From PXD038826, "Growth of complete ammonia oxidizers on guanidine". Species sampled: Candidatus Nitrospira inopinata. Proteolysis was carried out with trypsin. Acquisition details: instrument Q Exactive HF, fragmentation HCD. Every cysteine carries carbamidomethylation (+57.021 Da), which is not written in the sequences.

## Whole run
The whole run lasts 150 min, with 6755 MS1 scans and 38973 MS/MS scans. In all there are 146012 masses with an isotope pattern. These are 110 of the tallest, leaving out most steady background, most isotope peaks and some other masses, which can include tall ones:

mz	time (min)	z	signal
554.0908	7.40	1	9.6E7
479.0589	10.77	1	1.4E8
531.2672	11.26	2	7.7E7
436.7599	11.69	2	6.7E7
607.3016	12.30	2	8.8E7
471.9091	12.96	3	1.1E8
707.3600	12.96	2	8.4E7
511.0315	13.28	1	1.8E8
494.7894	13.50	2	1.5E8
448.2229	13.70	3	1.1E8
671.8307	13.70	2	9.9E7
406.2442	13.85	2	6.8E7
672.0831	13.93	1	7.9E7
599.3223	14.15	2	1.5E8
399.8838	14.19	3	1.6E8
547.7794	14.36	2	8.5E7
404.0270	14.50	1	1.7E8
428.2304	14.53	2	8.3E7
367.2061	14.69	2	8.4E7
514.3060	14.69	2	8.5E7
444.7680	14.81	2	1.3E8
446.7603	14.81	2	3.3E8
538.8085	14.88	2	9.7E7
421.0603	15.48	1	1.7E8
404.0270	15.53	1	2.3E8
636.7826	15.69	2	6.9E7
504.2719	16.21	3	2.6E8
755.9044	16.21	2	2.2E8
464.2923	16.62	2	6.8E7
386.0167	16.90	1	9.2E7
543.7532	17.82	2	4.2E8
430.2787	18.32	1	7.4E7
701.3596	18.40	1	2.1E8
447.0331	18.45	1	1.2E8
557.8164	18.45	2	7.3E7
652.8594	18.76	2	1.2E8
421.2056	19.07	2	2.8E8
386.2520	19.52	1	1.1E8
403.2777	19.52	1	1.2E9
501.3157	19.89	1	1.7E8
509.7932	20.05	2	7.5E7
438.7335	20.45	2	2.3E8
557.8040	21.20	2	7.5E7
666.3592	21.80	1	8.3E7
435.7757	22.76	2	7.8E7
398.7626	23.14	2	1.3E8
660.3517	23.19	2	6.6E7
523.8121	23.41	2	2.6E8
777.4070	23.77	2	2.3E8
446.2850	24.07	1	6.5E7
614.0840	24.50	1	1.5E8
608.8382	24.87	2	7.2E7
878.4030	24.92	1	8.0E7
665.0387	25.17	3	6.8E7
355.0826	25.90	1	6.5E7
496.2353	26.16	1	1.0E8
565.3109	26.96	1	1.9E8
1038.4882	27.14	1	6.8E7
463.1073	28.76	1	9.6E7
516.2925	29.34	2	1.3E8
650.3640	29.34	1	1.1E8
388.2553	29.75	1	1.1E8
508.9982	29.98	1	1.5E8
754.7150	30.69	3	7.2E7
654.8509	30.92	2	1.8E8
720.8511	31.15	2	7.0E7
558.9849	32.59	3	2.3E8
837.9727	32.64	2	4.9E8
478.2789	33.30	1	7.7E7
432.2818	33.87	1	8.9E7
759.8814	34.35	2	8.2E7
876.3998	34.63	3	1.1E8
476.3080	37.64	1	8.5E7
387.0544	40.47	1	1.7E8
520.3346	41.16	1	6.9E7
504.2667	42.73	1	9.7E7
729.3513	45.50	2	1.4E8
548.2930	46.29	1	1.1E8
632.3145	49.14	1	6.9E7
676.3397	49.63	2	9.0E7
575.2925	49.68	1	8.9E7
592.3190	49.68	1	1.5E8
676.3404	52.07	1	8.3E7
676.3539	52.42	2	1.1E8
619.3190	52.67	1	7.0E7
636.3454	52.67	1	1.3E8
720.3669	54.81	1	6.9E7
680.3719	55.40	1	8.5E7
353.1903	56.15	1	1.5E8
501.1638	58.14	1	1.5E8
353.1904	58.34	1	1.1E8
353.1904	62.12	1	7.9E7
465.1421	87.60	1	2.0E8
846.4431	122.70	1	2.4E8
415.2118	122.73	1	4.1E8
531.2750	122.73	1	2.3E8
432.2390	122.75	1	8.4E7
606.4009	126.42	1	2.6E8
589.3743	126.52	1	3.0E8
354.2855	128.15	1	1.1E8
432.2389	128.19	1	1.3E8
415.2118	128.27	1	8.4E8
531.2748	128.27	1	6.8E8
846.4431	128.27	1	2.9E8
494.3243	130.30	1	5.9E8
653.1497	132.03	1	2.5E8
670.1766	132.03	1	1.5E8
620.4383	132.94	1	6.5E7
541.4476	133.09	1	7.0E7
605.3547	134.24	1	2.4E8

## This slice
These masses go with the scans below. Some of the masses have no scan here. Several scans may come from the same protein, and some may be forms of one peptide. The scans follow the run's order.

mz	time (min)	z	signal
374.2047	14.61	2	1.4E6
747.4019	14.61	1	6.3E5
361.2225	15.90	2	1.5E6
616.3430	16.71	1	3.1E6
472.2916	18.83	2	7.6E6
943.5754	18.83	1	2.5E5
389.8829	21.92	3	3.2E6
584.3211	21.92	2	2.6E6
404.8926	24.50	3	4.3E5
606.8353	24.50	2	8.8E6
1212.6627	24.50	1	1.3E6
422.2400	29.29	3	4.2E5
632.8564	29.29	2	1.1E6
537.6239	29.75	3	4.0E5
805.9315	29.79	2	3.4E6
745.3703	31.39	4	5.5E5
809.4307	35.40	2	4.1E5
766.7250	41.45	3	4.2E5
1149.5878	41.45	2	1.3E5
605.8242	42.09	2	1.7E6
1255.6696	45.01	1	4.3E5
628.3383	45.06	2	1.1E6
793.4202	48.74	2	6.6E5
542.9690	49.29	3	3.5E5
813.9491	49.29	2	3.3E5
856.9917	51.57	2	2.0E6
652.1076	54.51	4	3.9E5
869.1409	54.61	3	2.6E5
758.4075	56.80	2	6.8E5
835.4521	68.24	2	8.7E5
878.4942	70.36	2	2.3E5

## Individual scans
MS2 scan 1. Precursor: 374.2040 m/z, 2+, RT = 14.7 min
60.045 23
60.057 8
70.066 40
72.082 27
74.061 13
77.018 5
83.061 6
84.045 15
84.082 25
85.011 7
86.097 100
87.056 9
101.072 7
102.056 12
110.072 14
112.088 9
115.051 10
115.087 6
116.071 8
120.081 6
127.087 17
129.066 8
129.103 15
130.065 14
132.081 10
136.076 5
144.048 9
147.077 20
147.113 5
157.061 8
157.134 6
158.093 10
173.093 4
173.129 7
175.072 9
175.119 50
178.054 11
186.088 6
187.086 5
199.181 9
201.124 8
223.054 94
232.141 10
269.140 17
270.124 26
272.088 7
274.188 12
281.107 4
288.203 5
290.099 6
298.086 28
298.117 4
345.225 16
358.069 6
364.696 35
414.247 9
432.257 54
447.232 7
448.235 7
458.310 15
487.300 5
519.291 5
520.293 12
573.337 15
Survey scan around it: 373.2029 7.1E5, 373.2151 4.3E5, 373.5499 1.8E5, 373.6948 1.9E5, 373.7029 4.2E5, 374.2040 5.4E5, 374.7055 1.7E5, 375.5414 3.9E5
Matches:
1. SSDLIGR | fairly confident
From: Putative TonB-dependent receptor (NITINOP_1937, A0A0S4KUC9, Candidatus Nitrospira)
Peak assignments: 175.12 [y1+], 232.14 [y2+], 345.23 [y3+], 458.31 [y4+], 573.34 [y5+], 175.07 [b2+], 290.10 [b3+], 158.09 [y1-NH3+], 157.06 [b2-H2O+], 272.09 [b3-H2O+], 60.05 [a1+], 147.08 [a2+], 86.10 [imm L/I], 112.09 [imm R-NH3]

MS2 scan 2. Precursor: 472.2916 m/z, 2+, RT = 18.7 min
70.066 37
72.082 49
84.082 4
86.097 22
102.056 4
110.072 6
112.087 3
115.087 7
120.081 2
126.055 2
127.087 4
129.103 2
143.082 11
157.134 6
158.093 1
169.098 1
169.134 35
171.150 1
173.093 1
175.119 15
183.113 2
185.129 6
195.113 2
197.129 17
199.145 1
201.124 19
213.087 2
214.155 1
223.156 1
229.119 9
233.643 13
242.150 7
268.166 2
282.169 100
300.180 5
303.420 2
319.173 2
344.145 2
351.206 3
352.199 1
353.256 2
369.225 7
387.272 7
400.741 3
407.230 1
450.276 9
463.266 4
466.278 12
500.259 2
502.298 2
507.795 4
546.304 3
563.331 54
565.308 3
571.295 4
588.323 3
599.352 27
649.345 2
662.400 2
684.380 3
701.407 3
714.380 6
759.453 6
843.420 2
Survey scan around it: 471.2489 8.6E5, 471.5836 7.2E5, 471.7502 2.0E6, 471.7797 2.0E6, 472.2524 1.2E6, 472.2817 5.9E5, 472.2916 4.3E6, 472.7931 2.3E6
Matches:
1. LAPVPPPPR | confident
From: DUF2589 domain-containing protein (NITINOP_2017, A0A0S4KUK3, Candidatus Nitrospira)
Peak assignments: 175.12 [y1+], 369.23 [y3+], 466.28 [y4+], 233.64 [y4++], 563.33 [y5+], 282.17 [y5++], 662.40 [y6+], 759.45 [y7+], 185.13 [b2+], 158.09 [y1-NH3+], 352.20 [y3-NH3+], 546.30 [y5-NH3+], 157.13 [a2+], 169.10 [internal-AP], 169.13 [internal-PV-CO], 195.11 [internal-PP], 197.13 [internal-PV], 268.17 [internal-APV], 70.07 [imm P], 72.08 [imm V], 86.10 [imm L/I], 112.09 [imm R-NH3]
Another precursor seems to contribute: VEDPDLVR (2+, m/z 471.75): 229.12 [b2+], 344.15 [b3+], 387.27 [y3+], 502.30 [y4+], 599.35 [y5+], 714.38 [y6+], 843.42 [y7+]

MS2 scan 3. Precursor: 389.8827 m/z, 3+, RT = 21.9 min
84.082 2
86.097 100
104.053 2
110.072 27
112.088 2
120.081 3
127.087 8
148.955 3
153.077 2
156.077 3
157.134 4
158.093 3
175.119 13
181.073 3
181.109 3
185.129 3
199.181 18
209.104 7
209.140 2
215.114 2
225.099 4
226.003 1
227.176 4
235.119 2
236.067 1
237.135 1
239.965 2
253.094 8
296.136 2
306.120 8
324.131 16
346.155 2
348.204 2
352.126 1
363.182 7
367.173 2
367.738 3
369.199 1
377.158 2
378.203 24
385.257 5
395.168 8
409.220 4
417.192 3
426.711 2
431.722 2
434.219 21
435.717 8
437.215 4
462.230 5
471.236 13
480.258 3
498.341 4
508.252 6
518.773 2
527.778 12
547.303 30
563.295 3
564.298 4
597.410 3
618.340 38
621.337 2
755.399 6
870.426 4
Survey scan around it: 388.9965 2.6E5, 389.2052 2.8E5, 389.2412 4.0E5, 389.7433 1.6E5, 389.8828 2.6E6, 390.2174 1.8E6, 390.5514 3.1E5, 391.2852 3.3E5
Matches:
1. ILADHAIAGMR | confident
From: Proline--tRNA ligase (proS, A0A0S4KUS5, Candidatus Nitrospira)
Peak assignments: 175.12 [y1+], 363.18 [y3+], 434.22 [y4+], 547.30 [y5+], 618.34 [y6+], 755.40 [y7+], 378.20 [y7++], 870.43 [y8+], 435.72 [y8++], 471.24 [y9++], 527.78 [y10++], 227.18 [b2+], 621.34 [b6+], 158.09 [y1-NH3+], 346.16 [y3-NH3+], 417.19 [y4-NH3+], 426.71 [y8-H2O++], 462.23 [y9-H2O++], 518.77 [y10-H2O++], 199.18 [a2+], 157.13 [internal-LA-CO], 181.11 [internal-HA-CO], 185.13 [internal-LA], 209.10 [internal-HA], 225.10 [internal-DH-CO], 253.09 [internal-DH], 324.13 [internal-ADH], 395.17 [internal-ADHA], 437.22 [internal-LADH], 86.10 [imm L/I], 104.05 [imm M], 110.07 [imm H], 112.09 [imm R-NH3]

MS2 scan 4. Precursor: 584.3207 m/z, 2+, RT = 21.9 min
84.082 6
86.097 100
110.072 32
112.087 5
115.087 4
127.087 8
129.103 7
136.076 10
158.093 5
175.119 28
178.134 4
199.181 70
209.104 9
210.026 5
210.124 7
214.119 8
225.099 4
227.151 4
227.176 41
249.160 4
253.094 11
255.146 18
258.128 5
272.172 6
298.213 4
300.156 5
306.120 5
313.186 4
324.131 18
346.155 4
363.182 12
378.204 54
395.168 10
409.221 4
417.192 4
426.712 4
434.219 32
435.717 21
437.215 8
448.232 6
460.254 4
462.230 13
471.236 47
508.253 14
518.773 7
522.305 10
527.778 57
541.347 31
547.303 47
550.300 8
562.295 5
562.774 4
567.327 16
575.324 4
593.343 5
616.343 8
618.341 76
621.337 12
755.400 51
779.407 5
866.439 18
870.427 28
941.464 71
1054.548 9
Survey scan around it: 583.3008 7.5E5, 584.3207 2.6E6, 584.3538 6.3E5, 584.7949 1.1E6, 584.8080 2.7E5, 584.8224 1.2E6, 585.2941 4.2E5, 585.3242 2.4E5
Same neutral mass as scan 3, at another charge and at about the same time. Recurring here: that scan's y5+, y6+, y7+, y7++, y8+, y8++, y9++ and y10++.
Matches:
1. ILADHAIAGMR | confident
From: Proline--tRNA ligase (proS, A0A0S4KUS5, Candidatus Nitrospira)
Peak assignments: 175.12 [y1+], 363.18 [y3+], 434.22 [y4+], 547.30 [y5+], 618.34 [y6+], 755.40 [y7+], 378.20 [y7++], 870.43 [y8+], 435.72 [y8++], 941.46 [y9+], 471.24 [y9++], 1054.55 [y10+], 527.78 [y10++], 227.18 [b2+], 298.21 [b3+], 550.30 [b5+], 621.34 [b6+], 158.09 [y1-NH3+], 346.16 [y3-NH3+], 417.19 [y4-NH3+], 426.71 [y8-H2O++], 462.23 [y9-H2O++], 518.77 [y10-H2O++], 199.18 [a2+], 522.31 [a5+], 593.34 [a6+], 209.10 [internal-HA], 225.10 [internal-DH-CO], 253.09 [internal-DH], 300.16 [internal-LAD], 313.19 [internal-AIAG], 324.13 [internal-ADH], 395.17 [internal-ADHA], 437.22 [internal-LADH], 86.10 [imm L/I], 110.07 [imm H], 112.09 [imm R-NH3]

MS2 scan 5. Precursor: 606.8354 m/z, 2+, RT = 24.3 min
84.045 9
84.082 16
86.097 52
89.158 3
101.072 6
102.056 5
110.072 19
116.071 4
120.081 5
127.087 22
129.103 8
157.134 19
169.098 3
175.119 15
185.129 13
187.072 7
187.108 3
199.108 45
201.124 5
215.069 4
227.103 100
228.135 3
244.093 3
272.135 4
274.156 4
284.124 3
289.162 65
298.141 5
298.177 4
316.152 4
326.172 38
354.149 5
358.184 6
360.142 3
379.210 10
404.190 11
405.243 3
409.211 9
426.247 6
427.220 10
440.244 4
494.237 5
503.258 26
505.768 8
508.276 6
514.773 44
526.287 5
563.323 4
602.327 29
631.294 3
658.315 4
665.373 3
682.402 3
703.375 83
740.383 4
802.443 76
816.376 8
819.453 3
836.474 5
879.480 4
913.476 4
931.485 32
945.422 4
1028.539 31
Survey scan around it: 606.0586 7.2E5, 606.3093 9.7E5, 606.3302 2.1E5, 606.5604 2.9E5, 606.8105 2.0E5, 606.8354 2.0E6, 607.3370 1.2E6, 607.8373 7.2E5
Matches:
1. IAPEVTVVDNR | confident
From: DUF2589 domain-containing protein (NITINOP_2017, A0A0S4KUK3, Candidatus Nitrospira)
Peak assignments: 175.12 [y1+], 289.16 [y2+], 404.19 [y3+], 503.26 [y4+], 602.33 [y5+], 703.38 [y6+], 802.44 [y7+], 931.49 [y8+], 1028.54 [y9+], 514.77 [y9++], 185.13 [b2+], 272.14 [y2-NH3+], 913.48 [y8-H2O+], 505.77 [y9-H2O++], 157.13 [a2+], 169.10 [internal-AP], 199.11 [internal-PE-CO], 201.12 [internal-VT], 227.10 [internal-PE], 298.14 [internal-APE], 326.17 [internal-PEV], 427.22 [internal-PEVT], 526.29 [internal-PEVTV], 84.05 [imm E-H2O], 86.10 [imm L/I], 102.06 [imm E]

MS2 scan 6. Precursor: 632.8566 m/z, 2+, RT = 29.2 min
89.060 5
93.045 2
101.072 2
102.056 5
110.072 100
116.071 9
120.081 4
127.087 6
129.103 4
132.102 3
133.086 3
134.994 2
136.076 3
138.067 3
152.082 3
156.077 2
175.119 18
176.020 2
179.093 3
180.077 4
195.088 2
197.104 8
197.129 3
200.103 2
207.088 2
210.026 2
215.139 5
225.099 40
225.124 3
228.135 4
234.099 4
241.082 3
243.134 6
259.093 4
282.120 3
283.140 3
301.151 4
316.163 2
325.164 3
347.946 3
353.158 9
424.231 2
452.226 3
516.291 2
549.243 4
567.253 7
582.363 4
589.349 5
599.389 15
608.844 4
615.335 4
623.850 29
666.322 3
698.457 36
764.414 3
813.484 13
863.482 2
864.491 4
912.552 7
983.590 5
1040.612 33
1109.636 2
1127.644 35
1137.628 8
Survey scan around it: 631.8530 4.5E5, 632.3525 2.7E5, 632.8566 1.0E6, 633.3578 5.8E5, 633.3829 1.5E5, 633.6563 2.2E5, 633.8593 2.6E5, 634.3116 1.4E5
Matches:
1. HSGAVDVPTLLR | confident
From: Putative TonB-dependent receptor (NITINOP_1937, A0A0S4KUC9, Candidatus Nitrospira)
Peak assignments: 175.12 [y1+], 599.39 [y5+], 698.46 [y6+], 813.48 [y7+], 912.55 [y8+], 983.59 [y9+], 1040.61 [y10+], 1127.64 [y11+], 225.10 [b2+], 282.12 [b3+], 353.16 [b4+], 452.23 [b5+], 567.25 [b6+], 666.32 [b7+], 582.36 [y5-NH3+], 1109.64 [y11-H2O+], 207.09 [b2-H2O+], 549.24 [b6-H2O+], 197.10 [a2+], 325.16 [a4+], 424.23 [a5+], 623.85 [parent-H2O++], 197.13 [internal-VP], 215.14 [internal-TL], 228.14 [internal-GAV], 110.07 [imm H]

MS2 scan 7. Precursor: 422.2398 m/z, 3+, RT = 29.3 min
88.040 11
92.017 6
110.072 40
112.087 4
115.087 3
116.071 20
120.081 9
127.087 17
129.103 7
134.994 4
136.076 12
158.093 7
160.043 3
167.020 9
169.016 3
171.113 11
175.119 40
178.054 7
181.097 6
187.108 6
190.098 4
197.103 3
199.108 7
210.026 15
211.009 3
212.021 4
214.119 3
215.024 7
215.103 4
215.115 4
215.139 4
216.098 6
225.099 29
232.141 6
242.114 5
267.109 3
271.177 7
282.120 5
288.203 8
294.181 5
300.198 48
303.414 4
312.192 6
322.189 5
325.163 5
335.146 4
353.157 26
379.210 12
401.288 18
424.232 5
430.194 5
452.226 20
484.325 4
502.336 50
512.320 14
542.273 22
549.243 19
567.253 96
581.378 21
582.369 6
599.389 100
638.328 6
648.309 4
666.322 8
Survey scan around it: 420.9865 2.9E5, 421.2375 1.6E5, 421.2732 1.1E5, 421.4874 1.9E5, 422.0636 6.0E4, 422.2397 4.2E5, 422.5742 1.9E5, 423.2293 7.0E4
The same neutral mass as scan 6, at another charge and at about the same time. Recurring here: scan 6's b2+, b3+, b4+, b5+, b6+, b7+, y1+ and y5+.
Matches:
1. HSGAVDVPTLLR | confident
From: Putative TonB-dependent receptor (NITINOP_1937, A0A0S4KUC9, Candidatus Nitrospira)
Peak assignments: 175.12 [y1+], 288.20 [y2+], 401.29 [y3+], 502.34 [y4+], 599.39 [y5+], 300.20 [y5++], 225.10 [b2+], 282.12 [b3+], 353.16 [b4+], 452.23 [b5+], 567.25 [b6+], 666.32 [b7+], 158.09 [y1-NH3+], 271.18 [y2-NH3+], 484.33 [y4-H2O+], 581.38 [y5-H2O+], 335.15 [b4-H2O+], 549.24 [b6-H2O+], 648.31 [b7-H2O+], 197.10 [a2+], 325.16 [a4+], 424.23 [a5+], 638.33 [a7+], 171.11 [internal-AV], 181.10 [internal-PT-H2O], 187.11 [internal-VD-CO], 199.11 [internal-PT], 215.10 [internal-VD], 215.14 [internal-TL], 216.10 [internal-SGA], 294.18 [internal-PTL-H2O], 312.19 [internal-PTL], 88.04 [imm D], 110.07 [imm H], 112.09 [imm R-NH3]

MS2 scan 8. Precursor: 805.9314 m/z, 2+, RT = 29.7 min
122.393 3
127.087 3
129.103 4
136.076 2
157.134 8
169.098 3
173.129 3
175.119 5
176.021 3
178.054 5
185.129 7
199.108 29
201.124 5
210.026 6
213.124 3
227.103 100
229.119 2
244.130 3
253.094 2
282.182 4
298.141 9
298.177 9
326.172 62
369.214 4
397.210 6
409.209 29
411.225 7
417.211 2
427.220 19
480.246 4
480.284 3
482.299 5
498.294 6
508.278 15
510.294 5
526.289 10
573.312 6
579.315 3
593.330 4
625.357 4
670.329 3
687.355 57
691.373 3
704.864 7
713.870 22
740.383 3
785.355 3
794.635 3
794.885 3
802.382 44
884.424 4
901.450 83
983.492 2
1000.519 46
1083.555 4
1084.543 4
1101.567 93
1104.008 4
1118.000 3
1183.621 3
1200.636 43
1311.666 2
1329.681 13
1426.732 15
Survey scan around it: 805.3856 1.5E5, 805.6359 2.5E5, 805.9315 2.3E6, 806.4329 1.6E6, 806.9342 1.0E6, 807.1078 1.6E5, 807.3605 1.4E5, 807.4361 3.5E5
Compared with scan 5, the neutral mass is about 398.19 Da heavier. The peaks in common include that scan's b2+. Shifted by that mass: scan 5's y1+ to 573.31 (y6+ here), y2+ to 687.36 (y7+ here), y3+ to 802.38 (y8+ here), y4+ to 901.45 (y9+ here), y5+ to 1000.52 (y10+ here).
Matches:
1. IAPEVTVVDNRQGGGV | confident
From: DUF2589 domain-containing protein (NITINOP_2017, A0A0S4KUK3, Candidatus Nitrospira)
Peak assignments: 417.21 [y5+], 573.31 [y6+], 687.36 [y7+], 802.38 [y8+], 901.45 [y9+], 1000.52 [y10+], 1101.57 [y11+], 1200.64 [y12+], 1329.68 [y13+], 1426.73 [y14+], 713.87 [y14++], 185.13 [b2+], 282.18 [b3+], 411.23 [b4+], 510.29 [b5+], 670.33 [y7-NH3+], 785.36 [y8-NH3+], 884.42 [y9-NH3+], 983.49 [y10-NH3+], 1083.56 [y11-H2O+], 1084.54 [y11-NH3+], 1311.67 [y13-H2O+], 704.86 [y14-H2O++], 740.38 [y15-H2O++], 593.33 [b6-H2O+], 157.13 [a2+], 482.30 [a5+], 169.10 [internal-AP], 173.13 [internal-VT-CO], 199.11 [internal-PE-CO], 201.12 [internal-VT], 227.10 [internal-PE], 229.12 [internal-EV], 298.14 [internal-APE], 326.17 [internal-PEV], 397.21 [internal-APEV], 427.22 [internal-PEVT], 526.29 [internal-PEVTV], 625.36 [internal-PEVTVV]

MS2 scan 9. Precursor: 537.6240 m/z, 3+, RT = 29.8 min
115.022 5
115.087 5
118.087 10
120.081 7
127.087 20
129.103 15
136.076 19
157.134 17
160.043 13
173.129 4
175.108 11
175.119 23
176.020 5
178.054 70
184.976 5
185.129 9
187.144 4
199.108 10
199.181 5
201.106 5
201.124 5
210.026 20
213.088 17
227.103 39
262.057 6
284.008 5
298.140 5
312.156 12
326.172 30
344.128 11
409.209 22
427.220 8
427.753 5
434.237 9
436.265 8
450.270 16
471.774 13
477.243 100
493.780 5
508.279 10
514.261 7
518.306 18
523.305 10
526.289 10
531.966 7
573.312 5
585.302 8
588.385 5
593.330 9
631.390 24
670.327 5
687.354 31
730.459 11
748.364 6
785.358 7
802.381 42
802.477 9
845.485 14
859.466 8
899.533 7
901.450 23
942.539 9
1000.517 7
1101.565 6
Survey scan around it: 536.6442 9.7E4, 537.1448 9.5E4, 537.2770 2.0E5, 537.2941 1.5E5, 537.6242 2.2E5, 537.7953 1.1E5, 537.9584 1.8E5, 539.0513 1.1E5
Same neutral mass as scan 8, at another charge and at about the same time. Shared peaks include that scan's b2+, y6+, y7+, y8+, y9+, y10+ and y11+.
Matches:
1. IAPEVTVVDNRQGGGV | confident
From: DUF2589 domain-containing protein (NITINOP_2017, A0A0S4KUK3, Candidatus Nitrospira)
Peak assignments: 118.09 [y1+], 175.11 [y2+], 573.31 [y6+], 687.35 [y7+], 802.38 [y8+], 901.45 [y9+], 1000.52 [y10+], 1101.57 [y11+], 185.13 [b2+], 670.33 [y7-NH3+], 785.36 [y8-NH3+], 593.33 [b6-H2O+], 157.13 [a2+], 298.14 [internal-APE], 326.17 [internal-PEV], 427.22 [internal-PEVT], 526.29 [internal-PEVTV]

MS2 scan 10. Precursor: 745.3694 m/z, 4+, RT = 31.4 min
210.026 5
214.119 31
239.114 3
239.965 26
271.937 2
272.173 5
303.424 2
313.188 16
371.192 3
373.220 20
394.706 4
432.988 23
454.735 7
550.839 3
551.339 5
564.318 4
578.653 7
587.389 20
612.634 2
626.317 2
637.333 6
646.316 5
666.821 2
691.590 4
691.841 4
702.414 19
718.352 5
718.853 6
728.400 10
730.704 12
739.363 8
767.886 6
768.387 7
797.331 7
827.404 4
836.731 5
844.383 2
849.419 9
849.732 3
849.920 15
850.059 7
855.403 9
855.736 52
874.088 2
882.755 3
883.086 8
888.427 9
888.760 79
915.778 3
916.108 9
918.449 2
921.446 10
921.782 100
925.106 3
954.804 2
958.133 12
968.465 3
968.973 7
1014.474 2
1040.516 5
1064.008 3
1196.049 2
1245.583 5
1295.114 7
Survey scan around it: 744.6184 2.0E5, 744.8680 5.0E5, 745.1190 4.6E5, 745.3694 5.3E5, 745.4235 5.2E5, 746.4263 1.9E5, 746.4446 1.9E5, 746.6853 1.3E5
Matches:
1. NVVVGGNREDTHYVNANLDRDFTVDR at M+3 | fairly confident
From: Proline--tRNA ligase (proS, A0A0S4KUS5, Candidatus Nitrospira)
Peak assignments: 637.33 [y5+], 454.74 [y7++], 718.35 [y12++], 767.89 [y13++], 849.42 [y14++], 968.47 [y16++], 855.40 [y22+++], 888.43 [y23+++], 921.45 [y24+++], 214.12 [b2+], 313.19 [b3+], 1040.52 [b10+], 1245.58 [y21-NH3++], 718.85 [y12++ isotope], 768.39 [y13++ isotope], 849.92 [y14++ isotope], 855.74 [y22+++ isotope], 888.76 [y23+++ isotope], 921.78 [y24+++ isotope], 968.97 [y16++ isotope]

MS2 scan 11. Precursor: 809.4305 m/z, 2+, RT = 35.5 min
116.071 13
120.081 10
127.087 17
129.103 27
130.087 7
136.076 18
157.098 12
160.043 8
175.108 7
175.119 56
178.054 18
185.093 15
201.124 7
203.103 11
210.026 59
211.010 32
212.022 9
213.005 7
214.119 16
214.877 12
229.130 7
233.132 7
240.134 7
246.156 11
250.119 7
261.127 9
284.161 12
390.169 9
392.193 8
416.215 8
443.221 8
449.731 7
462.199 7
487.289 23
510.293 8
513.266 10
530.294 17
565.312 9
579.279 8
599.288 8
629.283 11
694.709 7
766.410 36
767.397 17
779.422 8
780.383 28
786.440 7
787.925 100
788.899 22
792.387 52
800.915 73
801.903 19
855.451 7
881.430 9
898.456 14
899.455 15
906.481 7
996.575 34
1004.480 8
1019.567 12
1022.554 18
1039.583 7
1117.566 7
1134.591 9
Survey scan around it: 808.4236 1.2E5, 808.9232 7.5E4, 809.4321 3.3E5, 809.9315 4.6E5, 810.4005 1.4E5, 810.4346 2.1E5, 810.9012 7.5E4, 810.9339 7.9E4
Matches:
1. TTVNYPIIADPDK[Carbamyl]K | tentative
From: Putative Peroxiredoxin (NITINOP_2922, A0A0S4KZ89, Candidatus Nitrospira), if the peptide is right
Peak assignments: 530.29 [y4+], 1039.58 [y9+], 203.10 [b2+], 416.22 [b4+], 579.28 [b5+], 129.10 [y1-H2O+], 130.09 [y1-NH3+], 513.27 [y4-NH3+], 1022.55 [y9-NH3+], 185.09 [b2-H2O+], 284.16 [b3-H2O+], 175.11 [a2+], 800.92 [parent-NH3++], 136.08 [imm Y]

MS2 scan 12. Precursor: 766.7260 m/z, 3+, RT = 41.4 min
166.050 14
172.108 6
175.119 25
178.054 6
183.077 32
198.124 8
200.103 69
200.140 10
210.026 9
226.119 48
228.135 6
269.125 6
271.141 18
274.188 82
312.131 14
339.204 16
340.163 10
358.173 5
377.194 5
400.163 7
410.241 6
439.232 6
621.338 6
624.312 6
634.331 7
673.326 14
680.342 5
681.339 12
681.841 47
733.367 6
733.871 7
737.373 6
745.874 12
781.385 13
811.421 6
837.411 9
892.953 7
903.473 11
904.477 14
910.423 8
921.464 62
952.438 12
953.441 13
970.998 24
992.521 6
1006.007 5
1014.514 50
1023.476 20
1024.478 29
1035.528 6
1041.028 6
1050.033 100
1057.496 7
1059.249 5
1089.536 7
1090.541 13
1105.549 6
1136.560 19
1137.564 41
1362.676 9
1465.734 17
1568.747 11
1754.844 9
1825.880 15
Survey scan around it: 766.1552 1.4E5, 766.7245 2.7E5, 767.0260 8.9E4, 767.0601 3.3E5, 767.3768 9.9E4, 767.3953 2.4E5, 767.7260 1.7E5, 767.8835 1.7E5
Matches:
1. AQASVGYRPPTLFETYQDVR | confident
From: Putative TonB-dependent receptor (NITINOP_1937, A0A0S4KUC9, Candidatus Nitrospira)
Peak assignments: 175.12 [y1+], 274.19 [y2+], 680.34 [y5+], 781.39 [y6+], 910.42 [y7+], 1057.50 [y8+], 1465.73 [y12+], 733.37 [y12++], 811.42 [y13++], 892.95 [y14++], 921.46 [y15++], 971.00 [y16++], 1014.51 [y17++], 1050.03 [y18++], 200.10 [b2+], 271.14 [b3+], 358.17 [b4+], 621.34 [b12++], 1006.01 [y17-NH3++], 1041.03 [y18-H2O++], 1105.55 [y19-NH3++], 183.08 [b2-NH3+], 340.16 [b4-H2O+], 439.23 [b5-H2O+], 172.11 [a2+], 377.19 [internal-GYR], 733.87 [y12++ isotope]

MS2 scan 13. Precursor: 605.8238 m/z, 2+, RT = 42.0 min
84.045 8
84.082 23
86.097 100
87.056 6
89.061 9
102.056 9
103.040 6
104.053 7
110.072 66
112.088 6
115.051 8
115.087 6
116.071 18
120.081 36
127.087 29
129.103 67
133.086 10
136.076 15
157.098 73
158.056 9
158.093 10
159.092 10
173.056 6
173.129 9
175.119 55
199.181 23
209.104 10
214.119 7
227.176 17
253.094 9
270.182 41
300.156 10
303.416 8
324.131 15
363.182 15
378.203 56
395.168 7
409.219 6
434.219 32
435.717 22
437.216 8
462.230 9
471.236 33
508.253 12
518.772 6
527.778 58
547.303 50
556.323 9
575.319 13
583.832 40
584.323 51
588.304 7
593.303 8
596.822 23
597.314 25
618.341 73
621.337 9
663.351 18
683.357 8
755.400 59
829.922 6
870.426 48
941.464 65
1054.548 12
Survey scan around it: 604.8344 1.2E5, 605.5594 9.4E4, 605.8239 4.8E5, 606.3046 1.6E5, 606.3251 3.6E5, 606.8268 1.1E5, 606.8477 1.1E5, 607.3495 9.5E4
Against scan 4, the neutral mass is about 43.01 Da heavier. Shared peaks include scan 4's y7+, y7++, y8+, y8++, y9+, y9++, y10+ and y10++. Shifted by that mass: that scan's b2+ to 270.18, b5+ to 593.30.
Matches:
1. [Carbamyl]-ILADHAIAGMR | fairly confident
From: Proline--tRNA ligase (proS, A0A0S4KUS5, Candidatus Nitrospira)
Peak assignments: 175.12 [y1+], 363.18 [y3+], 434.22 [y4+], 547.30 [y5+], 618.34 [y6+], 755.40 [y7+], 378.20 [y7++], 870.43 [y8+], 435.72 [y8++], 941.46 [y9+], 471.24 [y9++], 1054.55 [y10+], 527.78 [y10++], 157.10 [b1+], 270.18 [b2+], 593.30 [b5+], 518.77 [b10++], 158.09 [y1-NH3+], 462.23 [y9-H2O++], 129.10 [a1+], 596.82 [parent-H2O++], 597.31 [parent-NH3++], 209.10 [internal-HA], 253.09 [internal-DH], 300.16 [internal-LAD], 324.13 [internal-ADH], 395.17 [internal-ADHA], 437.22 [internal-LADH], 86.10 [imm L/I], 104.05 [imm M], 110.07 [imm H], 112.09 [imm R-NH3]

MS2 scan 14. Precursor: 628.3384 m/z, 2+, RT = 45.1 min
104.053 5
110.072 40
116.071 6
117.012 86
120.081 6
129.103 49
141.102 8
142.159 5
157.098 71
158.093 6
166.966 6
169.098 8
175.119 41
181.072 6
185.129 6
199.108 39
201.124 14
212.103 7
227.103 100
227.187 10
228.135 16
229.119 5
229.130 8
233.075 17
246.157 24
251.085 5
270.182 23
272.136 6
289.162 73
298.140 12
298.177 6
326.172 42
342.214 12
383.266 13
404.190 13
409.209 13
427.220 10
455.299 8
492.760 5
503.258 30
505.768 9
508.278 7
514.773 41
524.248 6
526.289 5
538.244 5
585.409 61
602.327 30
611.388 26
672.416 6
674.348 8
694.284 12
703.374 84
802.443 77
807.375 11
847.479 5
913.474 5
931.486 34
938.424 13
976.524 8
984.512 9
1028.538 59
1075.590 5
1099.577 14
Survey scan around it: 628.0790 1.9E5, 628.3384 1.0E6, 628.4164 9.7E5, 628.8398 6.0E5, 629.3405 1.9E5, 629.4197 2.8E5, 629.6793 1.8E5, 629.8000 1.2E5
Compared with scan 5, this peptide measures about 43.01 Da heavier. Recurring here: scan 5's y3+, y4+, y5+, y6+, y7+, y8+, y9+ and y9++. Moved by the same mass: that scan's b2+ to 228.14.
Matches:
1. [Carbamyl]-IAPEVTVVDNR | fairly confident
From: DUF2589 domain-containing protein (NITINOP_2017, A0A0S4KUK3, Candidatus Nitrospira)
Peak assignments: 175.12 [y1+], 289.16 [y2+], 404.19 [y3+], 503.26 [y4+], 602.33 [y5+], 703.37 [y6+], 802.44 [y7+], 931.49 [y8+], 1028.54 [y9+], 514.77 [y9++], 1099.58 [y10+], 157.10 [b1+], 228.14 [b2+], 158.09 [y1-NH3+], 272.14 [y2-NH3+], 913.47 [y8-H2O+], 505.77 [y9-H2O++], 129.10 [a1+], 141.10 [internal-AP-CO], 169.10 [internal-AP], 199.11 [internal-PE-CO], 201.12 [internal-VT], 227.10 [internal-PE], 229.12 [internal-EV], 298.14 [internal-APE], 326.17 [internal-PEV], 427.22 [internal-PEVT], 526.29 [internal-PEVTV]

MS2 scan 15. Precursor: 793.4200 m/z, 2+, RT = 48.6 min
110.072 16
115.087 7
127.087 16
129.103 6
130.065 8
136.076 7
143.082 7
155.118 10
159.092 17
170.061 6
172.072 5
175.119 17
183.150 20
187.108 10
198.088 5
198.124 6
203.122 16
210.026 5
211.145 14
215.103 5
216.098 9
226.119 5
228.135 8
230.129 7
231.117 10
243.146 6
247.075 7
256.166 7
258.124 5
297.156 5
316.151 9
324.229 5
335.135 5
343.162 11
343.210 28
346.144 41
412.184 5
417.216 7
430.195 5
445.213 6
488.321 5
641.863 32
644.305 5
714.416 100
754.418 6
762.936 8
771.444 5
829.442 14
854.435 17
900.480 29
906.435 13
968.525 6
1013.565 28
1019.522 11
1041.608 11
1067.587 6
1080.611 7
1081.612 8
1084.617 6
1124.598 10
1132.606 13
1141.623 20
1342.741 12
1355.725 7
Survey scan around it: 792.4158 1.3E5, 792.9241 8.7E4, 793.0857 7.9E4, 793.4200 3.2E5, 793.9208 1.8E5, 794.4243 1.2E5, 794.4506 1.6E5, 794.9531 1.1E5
Matches:
1. VMDVQLADPETVLR | confident
From: Proline--tRNA ligase (proS, A0A0S4KUS5, Candidatus Nitrospira)
Peak assignments: 175.12 [y1+], 488.32 [y4+], 714.42 [y6+], 829.44 [y7+], 900.48 [y8+], 1013.57 [y9+], 1141.62 [y10+], 1355.73 [y12+], 231.12 [b2+], 346.14 [b3+], 445.21 [b4+], 1124.60 [y10-NH3+], 203.12 [a2+], 417.22 [a4+], 343.16 [internal-DVQ]

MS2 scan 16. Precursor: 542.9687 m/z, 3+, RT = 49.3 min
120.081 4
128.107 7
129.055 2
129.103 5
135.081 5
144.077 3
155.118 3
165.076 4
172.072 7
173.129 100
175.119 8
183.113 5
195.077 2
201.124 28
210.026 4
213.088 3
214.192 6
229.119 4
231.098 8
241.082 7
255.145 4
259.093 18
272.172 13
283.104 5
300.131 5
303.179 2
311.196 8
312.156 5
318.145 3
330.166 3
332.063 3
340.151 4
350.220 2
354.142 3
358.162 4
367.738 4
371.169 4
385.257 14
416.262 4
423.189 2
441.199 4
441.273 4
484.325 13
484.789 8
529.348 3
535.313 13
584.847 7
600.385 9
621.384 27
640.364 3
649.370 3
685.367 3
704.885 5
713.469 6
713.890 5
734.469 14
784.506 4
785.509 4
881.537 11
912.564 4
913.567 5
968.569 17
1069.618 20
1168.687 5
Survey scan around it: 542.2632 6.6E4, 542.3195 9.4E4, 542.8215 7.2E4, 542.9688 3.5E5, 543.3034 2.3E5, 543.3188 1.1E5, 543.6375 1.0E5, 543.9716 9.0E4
Matches:
1. TVEEVTSFLHVLPR | confident
From: Proline--tRNA ligase (proS, A0A0S4KUS5, Candidatus Nitrospira)
Peak assignments: 175.12 [y1+], 272.17 [y2+], 385.26 [y3+], 484.33 [y4+], 621.38 [y5+], 311.20 [y5++], 734.47 [y6+], 367.74 [y6++], 881.54 [y7+], 441.27 [y7++], 968.57 [y8+], 484.79 [y8++], 1069.62 [y9+], 535.31 [y9++], 1168.69 [y10+], 584.85 [y10++], 649.37 [y11++], 713.89 [y12++], 201.12 [b2+], 330.17 [b3+], 255.15 [y2-NH3+], 640.36 [y11-H2O++], 704.89 [y12-H2O++], 183.11 [b2-H2O+], 312.16 [b3-H2O+], 441.20 [b4-H2O+], 173.13 [a2+], 229.12 [internal-VE], 231.10 [internal-EE-CO], 241.08 [internal-EE-H2O], 259.09 [internal-EE], 340.15 [internal-VEE-H2O], 350.22 [internal-LHV], 358.16 [internal-VEE], 120.08 [imm F]

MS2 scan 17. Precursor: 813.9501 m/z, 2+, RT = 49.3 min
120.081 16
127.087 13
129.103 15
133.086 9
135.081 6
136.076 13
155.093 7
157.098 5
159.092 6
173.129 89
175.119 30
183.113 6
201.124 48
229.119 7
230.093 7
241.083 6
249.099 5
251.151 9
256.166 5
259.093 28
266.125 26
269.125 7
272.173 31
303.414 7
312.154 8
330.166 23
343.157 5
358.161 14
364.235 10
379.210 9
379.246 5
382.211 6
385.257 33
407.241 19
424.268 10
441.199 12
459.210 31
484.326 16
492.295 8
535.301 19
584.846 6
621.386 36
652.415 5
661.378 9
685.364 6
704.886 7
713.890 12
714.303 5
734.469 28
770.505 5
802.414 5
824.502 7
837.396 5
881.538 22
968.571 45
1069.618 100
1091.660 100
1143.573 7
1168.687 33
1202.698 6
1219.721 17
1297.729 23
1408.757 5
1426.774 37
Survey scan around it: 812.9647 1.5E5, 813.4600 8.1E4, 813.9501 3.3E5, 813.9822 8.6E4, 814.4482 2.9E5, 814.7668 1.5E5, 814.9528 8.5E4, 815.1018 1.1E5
The same neutral mass as scan 16, in a different charge state and at about the same time. Recurring here: scan 16's y5+, y6+, y7+, y8+, y9+, y10+, y10++ and y12++.
Matches:
1. TVEEVTSFLHVLPR | confident
From: Proline--tRNA ligase (proS, A0A0S4KUS5, Candidatus Nitrospira)
Peak assignments: 175.12 [y1+], 272.17 [y2+], 385.26 [y3+], 484.33 [y4+], 621.39 [y5+], 734.47 [y6+], 881.54 [y7+], 968.57 [y8+], 1069.62 [y9+], 1168.69 [y10+], 584.85 [y10++], 1297.73 [y11+], 1426.77 [y12+], 713.89 [y12++], 201.12 [b2+], 330.17 [b3+], 459.21 [b4+], 1143.57 [b10+], 1408.76 [y12-H2O+], 704.89 [y12-H2O++], 183.11 [b2-H2O+], 312.15 [b3-H2O+], 441.20 [b4-H2O+], 173.13 [a2+], 229.12 [internal-VE], 241.08 [internal-EE-H2O], 251.15 [internal-LH], 259.09 [internal-EE], 358.16 [internal-VEE], 120.08 [imm F]

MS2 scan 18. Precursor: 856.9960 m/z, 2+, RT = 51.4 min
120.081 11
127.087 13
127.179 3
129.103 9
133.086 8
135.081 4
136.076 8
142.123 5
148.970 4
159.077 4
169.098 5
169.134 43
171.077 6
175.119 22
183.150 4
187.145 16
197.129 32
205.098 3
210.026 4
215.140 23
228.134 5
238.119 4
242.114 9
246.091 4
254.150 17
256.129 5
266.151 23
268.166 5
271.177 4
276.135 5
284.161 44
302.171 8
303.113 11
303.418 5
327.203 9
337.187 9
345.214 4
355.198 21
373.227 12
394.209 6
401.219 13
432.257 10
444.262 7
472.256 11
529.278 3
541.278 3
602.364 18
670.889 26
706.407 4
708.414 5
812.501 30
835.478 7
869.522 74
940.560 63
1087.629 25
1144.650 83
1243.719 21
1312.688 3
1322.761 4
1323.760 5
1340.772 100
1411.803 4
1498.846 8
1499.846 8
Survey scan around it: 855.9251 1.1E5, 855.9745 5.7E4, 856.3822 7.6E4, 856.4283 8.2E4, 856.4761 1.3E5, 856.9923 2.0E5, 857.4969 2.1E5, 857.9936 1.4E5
Matches:
1. LTSAPVGFAGPIGLSGIR | confident
From: Proline--tRNA ligase (proS, A0A0S4KUS5, Candidatus Nitrospira)
Peak assignments: 175.12 [y1+], 432.26 [y4+], 602.36 [y6+], 812.50 [y8+], 869.52 [y9+], 940.56 [y10+], 1087.63 [y11+], 1144.65 [y12+], 1243.72 [y13+], 1340.77 [y14+], 670.89 [y14++], 1411.80 [y15+], 706.41 [y15++], 1498.85 [y16+], 215.14 [b2+], 302.17 [b3+], 271.18 [y2-NH3+], 1322.76 [y14-H2O+], 197.13 [b2-H2O+], 284.16 [b3-H2O+], 355.20 [b4-H2O+], 187.15 [a2+], 159.08 [internal-SA], 169.10 [internal-AP], 205.10 [internal-GF], 238.12 [internal-SAP-H2O], 254.15 [internal-PVG], 256.13 [internal-SAP], 268.17 [internal-APV], 276.14 [internal-GFA], 401.22 [internal-PVGF], 472.26 [internal-PVGFA], 529.28 [internal-PVGFAG], 120.08 [imm F], 1323.76 [y14-H2O+ isotope], 1499.85 [y16+ isotope]

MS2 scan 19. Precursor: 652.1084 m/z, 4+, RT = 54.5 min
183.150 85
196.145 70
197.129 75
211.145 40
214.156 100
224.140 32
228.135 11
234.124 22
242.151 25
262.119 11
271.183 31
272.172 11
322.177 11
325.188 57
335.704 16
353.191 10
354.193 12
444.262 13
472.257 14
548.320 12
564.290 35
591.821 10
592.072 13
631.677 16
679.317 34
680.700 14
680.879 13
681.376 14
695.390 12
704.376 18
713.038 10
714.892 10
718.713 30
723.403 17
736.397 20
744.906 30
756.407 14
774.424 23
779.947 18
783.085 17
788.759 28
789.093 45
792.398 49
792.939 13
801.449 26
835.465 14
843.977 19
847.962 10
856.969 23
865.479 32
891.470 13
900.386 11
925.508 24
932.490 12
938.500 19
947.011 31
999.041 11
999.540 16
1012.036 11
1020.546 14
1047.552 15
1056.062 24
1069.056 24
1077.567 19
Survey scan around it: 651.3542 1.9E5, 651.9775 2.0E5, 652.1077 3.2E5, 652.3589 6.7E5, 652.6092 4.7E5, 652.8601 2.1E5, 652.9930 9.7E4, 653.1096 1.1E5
Matches:
1. QLPLNFYQIQTK[Carbamyl]FRDEIRPR | fairly confident
From: Proline--tRNA ligase (proS, A0A0S4KUS5, Candidatus Nitrospira)
Peak assignments: 272.17 [y2+], 271.18 [y4++], 335.70 [y5++], 224.14 [y5+++], 680.88 [y10++], 744.91 [y11++], 801.45 [y12++], 865.48 [y13++], 947.01 [y14++], 631.68 [y14+++], 1020.55 [y15++], 680.70 [y15+++], 1077.57 [y16++], 718.71 [y16+++], 756.41 [y17+++], 788.76 [y18+++], 591.82 [y18++++], 242.15 [b2+], 736.40 [y11-NH3++], 792.94 [y12-NH3++], 856.97 [y13-NH3++], 938.50 [y14-NH3++], 1012.04 [y15-NH3++], 1069.06 [y16-NH3++], 322.18 [b3-NH3+], 548.32 [b5-H2O+], 695.39 [b6-H2O+], 214.16 [a2+], 183.15 [internal-LP-CO], 211.15 [internal-LP], 228.14 [internal-LN], 234.12 [internal-NF-CO], 262.12 [internal-NF], 325.19 [internal-PLN], 472.26 [internal-PLNF], 592.07 [y18++++ isotope], 681.38 [y10++ isotope], 789.09 [y18+++ isotope]

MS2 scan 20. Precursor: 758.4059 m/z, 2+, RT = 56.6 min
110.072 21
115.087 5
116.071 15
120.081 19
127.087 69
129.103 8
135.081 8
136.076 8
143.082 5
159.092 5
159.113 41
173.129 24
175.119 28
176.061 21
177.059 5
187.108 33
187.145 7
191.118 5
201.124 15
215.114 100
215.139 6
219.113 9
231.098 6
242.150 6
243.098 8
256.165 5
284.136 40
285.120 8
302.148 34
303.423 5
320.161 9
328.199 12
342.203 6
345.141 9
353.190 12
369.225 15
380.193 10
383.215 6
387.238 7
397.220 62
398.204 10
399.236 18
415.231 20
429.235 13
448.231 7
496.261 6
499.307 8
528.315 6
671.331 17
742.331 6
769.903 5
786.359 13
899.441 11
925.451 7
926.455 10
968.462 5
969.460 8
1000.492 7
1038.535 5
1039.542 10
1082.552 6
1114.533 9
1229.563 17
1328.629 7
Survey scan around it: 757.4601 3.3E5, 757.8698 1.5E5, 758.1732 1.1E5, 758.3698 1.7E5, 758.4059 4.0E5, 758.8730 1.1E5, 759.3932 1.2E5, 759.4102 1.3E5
Matches: no confident match

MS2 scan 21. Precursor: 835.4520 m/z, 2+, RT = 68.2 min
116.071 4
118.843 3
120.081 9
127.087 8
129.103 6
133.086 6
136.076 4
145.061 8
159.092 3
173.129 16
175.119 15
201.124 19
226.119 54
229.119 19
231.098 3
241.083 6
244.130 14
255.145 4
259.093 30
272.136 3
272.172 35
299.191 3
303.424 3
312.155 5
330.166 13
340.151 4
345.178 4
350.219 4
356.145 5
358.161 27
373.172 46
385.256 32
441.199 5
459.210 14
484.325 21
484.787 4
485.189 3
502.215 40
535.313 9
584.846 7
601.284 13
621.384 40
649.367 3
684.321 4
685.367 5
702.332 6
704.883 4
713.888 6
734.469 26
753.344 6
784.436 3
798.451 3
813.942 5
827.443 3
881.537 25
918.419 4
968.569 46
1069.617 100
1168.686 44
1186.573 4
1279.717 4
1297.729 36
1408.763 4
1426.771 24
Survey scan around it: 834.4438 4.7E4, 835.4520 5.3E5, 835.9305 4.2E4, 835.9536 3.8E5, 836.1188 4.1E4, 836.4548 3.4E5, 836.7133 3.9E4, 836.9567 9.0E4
Against scan 17, the neutral mass is about 43.00 Da heavier. The peaks in common include that scan's y7+, y8+, y9+, y10+, y10++, y11+, y12+ and y12++. Moved by the same mass: scan 17's b2+ to 244.13, b3+ to 373.17, b4+ to 502.22, b10+ to 1186.57.
Matches:
1. [Carbamyl]-TVEEVTSFLHVLPR | fairly confident
From: Proline--tRNA ligase (proS, A0A0S4KUS5, Candidatus Nitrospira)
Peak assignments: 175.12 [y1+], 272.17 [y2+], 385.26 [y3+], 484.33 [y4+], 621.38 [y5+], 734.47 [y6+], 881.54 [y7+], 968.57 [y8+], 484.79 [y8++], 1069.62 [y9+], 535.31 [y9++], 1168.69 [y10+], 584.85 [y10++], 1297.73 [y11+], 649.37 [y11++], 1426.77 [y12+], 713.89 [y12++], 145.06 [b1+], 244.13 [b2+], 373.17 [b3+], 502.22 [b4+], 601.28 [b5+], 702.33 [b6+], 1186.57 [b10+], 255.15 [y2-NH3+], 1279.72 [y11-H2O+], 1408.76 [y12-H2O+], 704.88 [y12-H2O++], 226.12 [b2-H2O+], 684.32 [b6-H2O+], 918.42 [b8-H2O+], 345.18 [a3+], 173.13 [internal-VT-CO], 201.12 [internal-VT], 229.12 [internal-VE], 231.10 [internal-EE-CO], 241.08 [internal-EE-H2O], 259.09 [internal-EE], 312.16 [internal-EVT-H2O], 330.17 [internal-EVT], 340.15 [internal-VEE-H2O], 350.22 [internal-LHV], 358.16 [internal-VEE], 459.21 [internal-EEVT], 120.08 [imm F]

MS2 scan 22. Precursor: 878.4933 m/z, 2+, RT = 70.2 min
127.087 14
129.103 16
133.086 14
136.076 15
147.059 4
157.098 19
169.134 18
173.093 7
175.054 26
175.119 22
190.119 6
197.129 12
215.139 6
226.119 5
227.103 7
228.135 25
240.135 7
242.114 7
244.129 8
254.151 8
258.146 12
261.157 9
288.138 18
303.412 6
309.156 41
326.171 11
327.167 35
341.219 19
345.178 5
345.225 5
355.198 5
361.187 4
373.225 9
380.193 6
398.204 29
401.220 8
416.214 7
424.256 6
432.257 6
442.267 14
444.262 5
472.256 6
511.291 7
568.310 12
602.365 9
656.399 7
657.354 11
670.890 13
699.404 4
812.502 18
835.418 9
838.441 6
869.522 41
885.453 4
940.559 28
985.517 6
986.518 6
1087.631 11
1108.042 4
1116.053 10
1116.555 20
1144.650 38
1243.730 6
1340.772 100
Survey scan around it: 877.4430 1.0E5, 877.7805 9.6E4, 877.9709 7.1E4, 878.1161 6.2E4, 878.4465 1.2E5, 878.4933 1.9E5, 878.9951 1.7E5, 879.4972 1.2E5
Relative to scan 18, the neutral mass is about 42.99 Da heavier. The peaks in common include scan 18's y8+, y9+, y10+, y11+, y12+, y13+, y14+ and y14++.
Matches:
1. [Carbamyl]-LTSAPVGFAGPIGLSGIR | fairly confident
From: Proline--tRNA ligase (proS, A0A0S4KUS5, Candidatus Nitrospira)
Peak assignments: 175.12 [y1+], 345.23 [y3+], 432.26 [y4+], 602.37 [y6+], 812.50 [y8+], 869.52 [y9+], 940.56 [y10+], 1087.63 [y11+], 1144.65 [y12+], 1243.73 [y13+], 1340.77 [y14+], 670.89 [y14++], 157.10 [b1+], 258.15 [b2+], 345.18 [b3+], 416.21 [b4+], 240.14 [b2-H2O+], 327.17 [b3-H2O+], 398.20 [b4-H2O+], 129.10 [a1+], 169.13 [internal-PV-CO], 197.13 [internal-PV], 226.12 [internal-AGP], 254.15 [internal-PVG], 355.20 [internal-SAPV], 401.22 [internal-PVGF], 472.26 [internal-PVGFA]

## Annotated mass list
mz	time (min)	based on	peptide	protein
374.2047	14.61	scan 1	SSDLIGR	Putative TonB-dependent receptor (A0A0S4KUC9)
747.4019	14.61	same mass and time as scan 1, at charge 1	SSDLIGR	Putative TonB-dependent receptor (A0A0S4KUC9)
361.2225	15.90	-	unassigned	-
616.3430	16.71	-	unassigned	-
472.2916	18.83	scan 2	LAPVPPPPR	DUF2589 domain-containing protein (A0A0S4KUK3)
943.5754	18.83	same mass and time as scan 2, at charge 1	LAPVPPPPR	DUF2589 domain-containing protein (A0A0S4KUK3)
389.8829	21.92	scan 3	ILADHAIAGMR	proS
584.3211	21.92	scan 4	ILADHAIAGMR	proS
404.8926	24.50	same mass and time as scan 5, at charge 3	IAPEVTVVDNR	DUF2589 domain-containing protein (A0A0S4KUK3)
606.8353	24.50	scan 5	IAPEVTVVDNR	DUF2589 domain-containing protein (A0A0S4KUK3)
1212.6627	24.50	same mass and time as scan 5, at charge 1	IAPEVTVVDNR	DUF2589 domain-containing protein (A0A0S4KUK3)
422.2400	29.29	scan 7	HSGAVDVPTLLR	Putative TonB-dependent receptor (A0A0S4KUC9)
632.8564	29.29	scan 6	HSGAVDVPTLLR	Putative TonB-dependent receptor (A0A0S4KUC9)
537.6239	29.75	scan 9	IAPEVTVVDNRQGGGV	DUF2589 domain-containing protein (A0A0S4KUK3)
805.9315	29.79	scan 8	IAPEVTVVDNRQGGGV	DUF2589 domain-containing protein (A0A0S4KUK3)
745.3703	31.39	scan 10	NVVVGGNREDTHYVNANLDRDFTVDR at M+3	proS
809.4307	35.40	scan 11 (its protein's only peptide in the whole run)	TTVNYPIIADPDK[Carbamyl]K (only a guess)	Putative Peroxiredoxin (A0A0S4KZ89), if the peptide is right (rests on one peptide)
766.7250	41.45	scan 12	AQASVGYRPPTLFETYQDVR	Putative TonB-dependent receptor (A0A0S4KUC9)
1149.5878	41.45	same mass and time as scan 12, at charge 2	AQASVGYRPPTLFETYQDVR	Putative TonB-dependent receptor (A0A0S4KUC9)
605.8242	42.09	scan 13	[Carbamyl]-ILADHAIAGMR	proS
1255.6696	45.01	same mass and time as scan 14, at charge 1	[Carbamyl]-IAPEVTVVDNR	DUF2589 domain-containing protein (A0A0S4KUK3)
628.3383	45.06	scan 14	[Carbamyl]-IAPEVTVVDNR	DUF2589 domain-containing protein (A0A0S4KUK3)
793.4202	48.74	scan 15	VMDVQLADPETVLR	proS
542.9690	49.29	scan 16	TVEEVTSFLHVLPR	proS
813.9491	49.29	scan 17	TVEEVTSFLHVLPR	proS
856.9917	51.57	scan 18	LTSAPVGFAGPIGLSGIR	proS
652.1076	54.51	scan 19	QLPLNFYQIQTK[Carbamyl]FRDEIRPR	proS
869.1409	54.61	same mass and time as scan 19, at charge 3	QLPLNFYQIQTK[Carbamyl]FRDEIRPR	proS
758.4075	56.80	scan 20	unassigned	-
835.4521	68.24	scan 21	[Carbamyl]-TVEEVTSFLHVLPR	proS
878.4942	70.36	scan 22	[Carbamyl]-LTSAPVGFAGPIGLSGIR	proS

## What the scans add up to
- Scans 1, 6, 7 and 12: 3 peptides of Putative TonB-dependent receptor (NITINOP_1937, A0A0S4KUC9, Candidatus Nitrospira). These scans cover residues 87-98, 435-454 and 508-514 of its 678 residues.
- Scans 2, 5, 8, 9 and 14: 3 peptides of DUF2589 domain-containing protein (NITINOP_2017, A0A0S4KUK3, Candidatus Nitrospira). These scans cover residues 149-173 of its 173 residues.
- Scans 3, 4, 10, 13, 15, 16, 17, 18, 19, 21 and 22: 6 peptides of Proline--tRNA ligase (proS, A0A0S4KUS5, Candidatus Nitrospira). These scans cover residues 127-146, 262-275 and 311-379 of its 577 residues.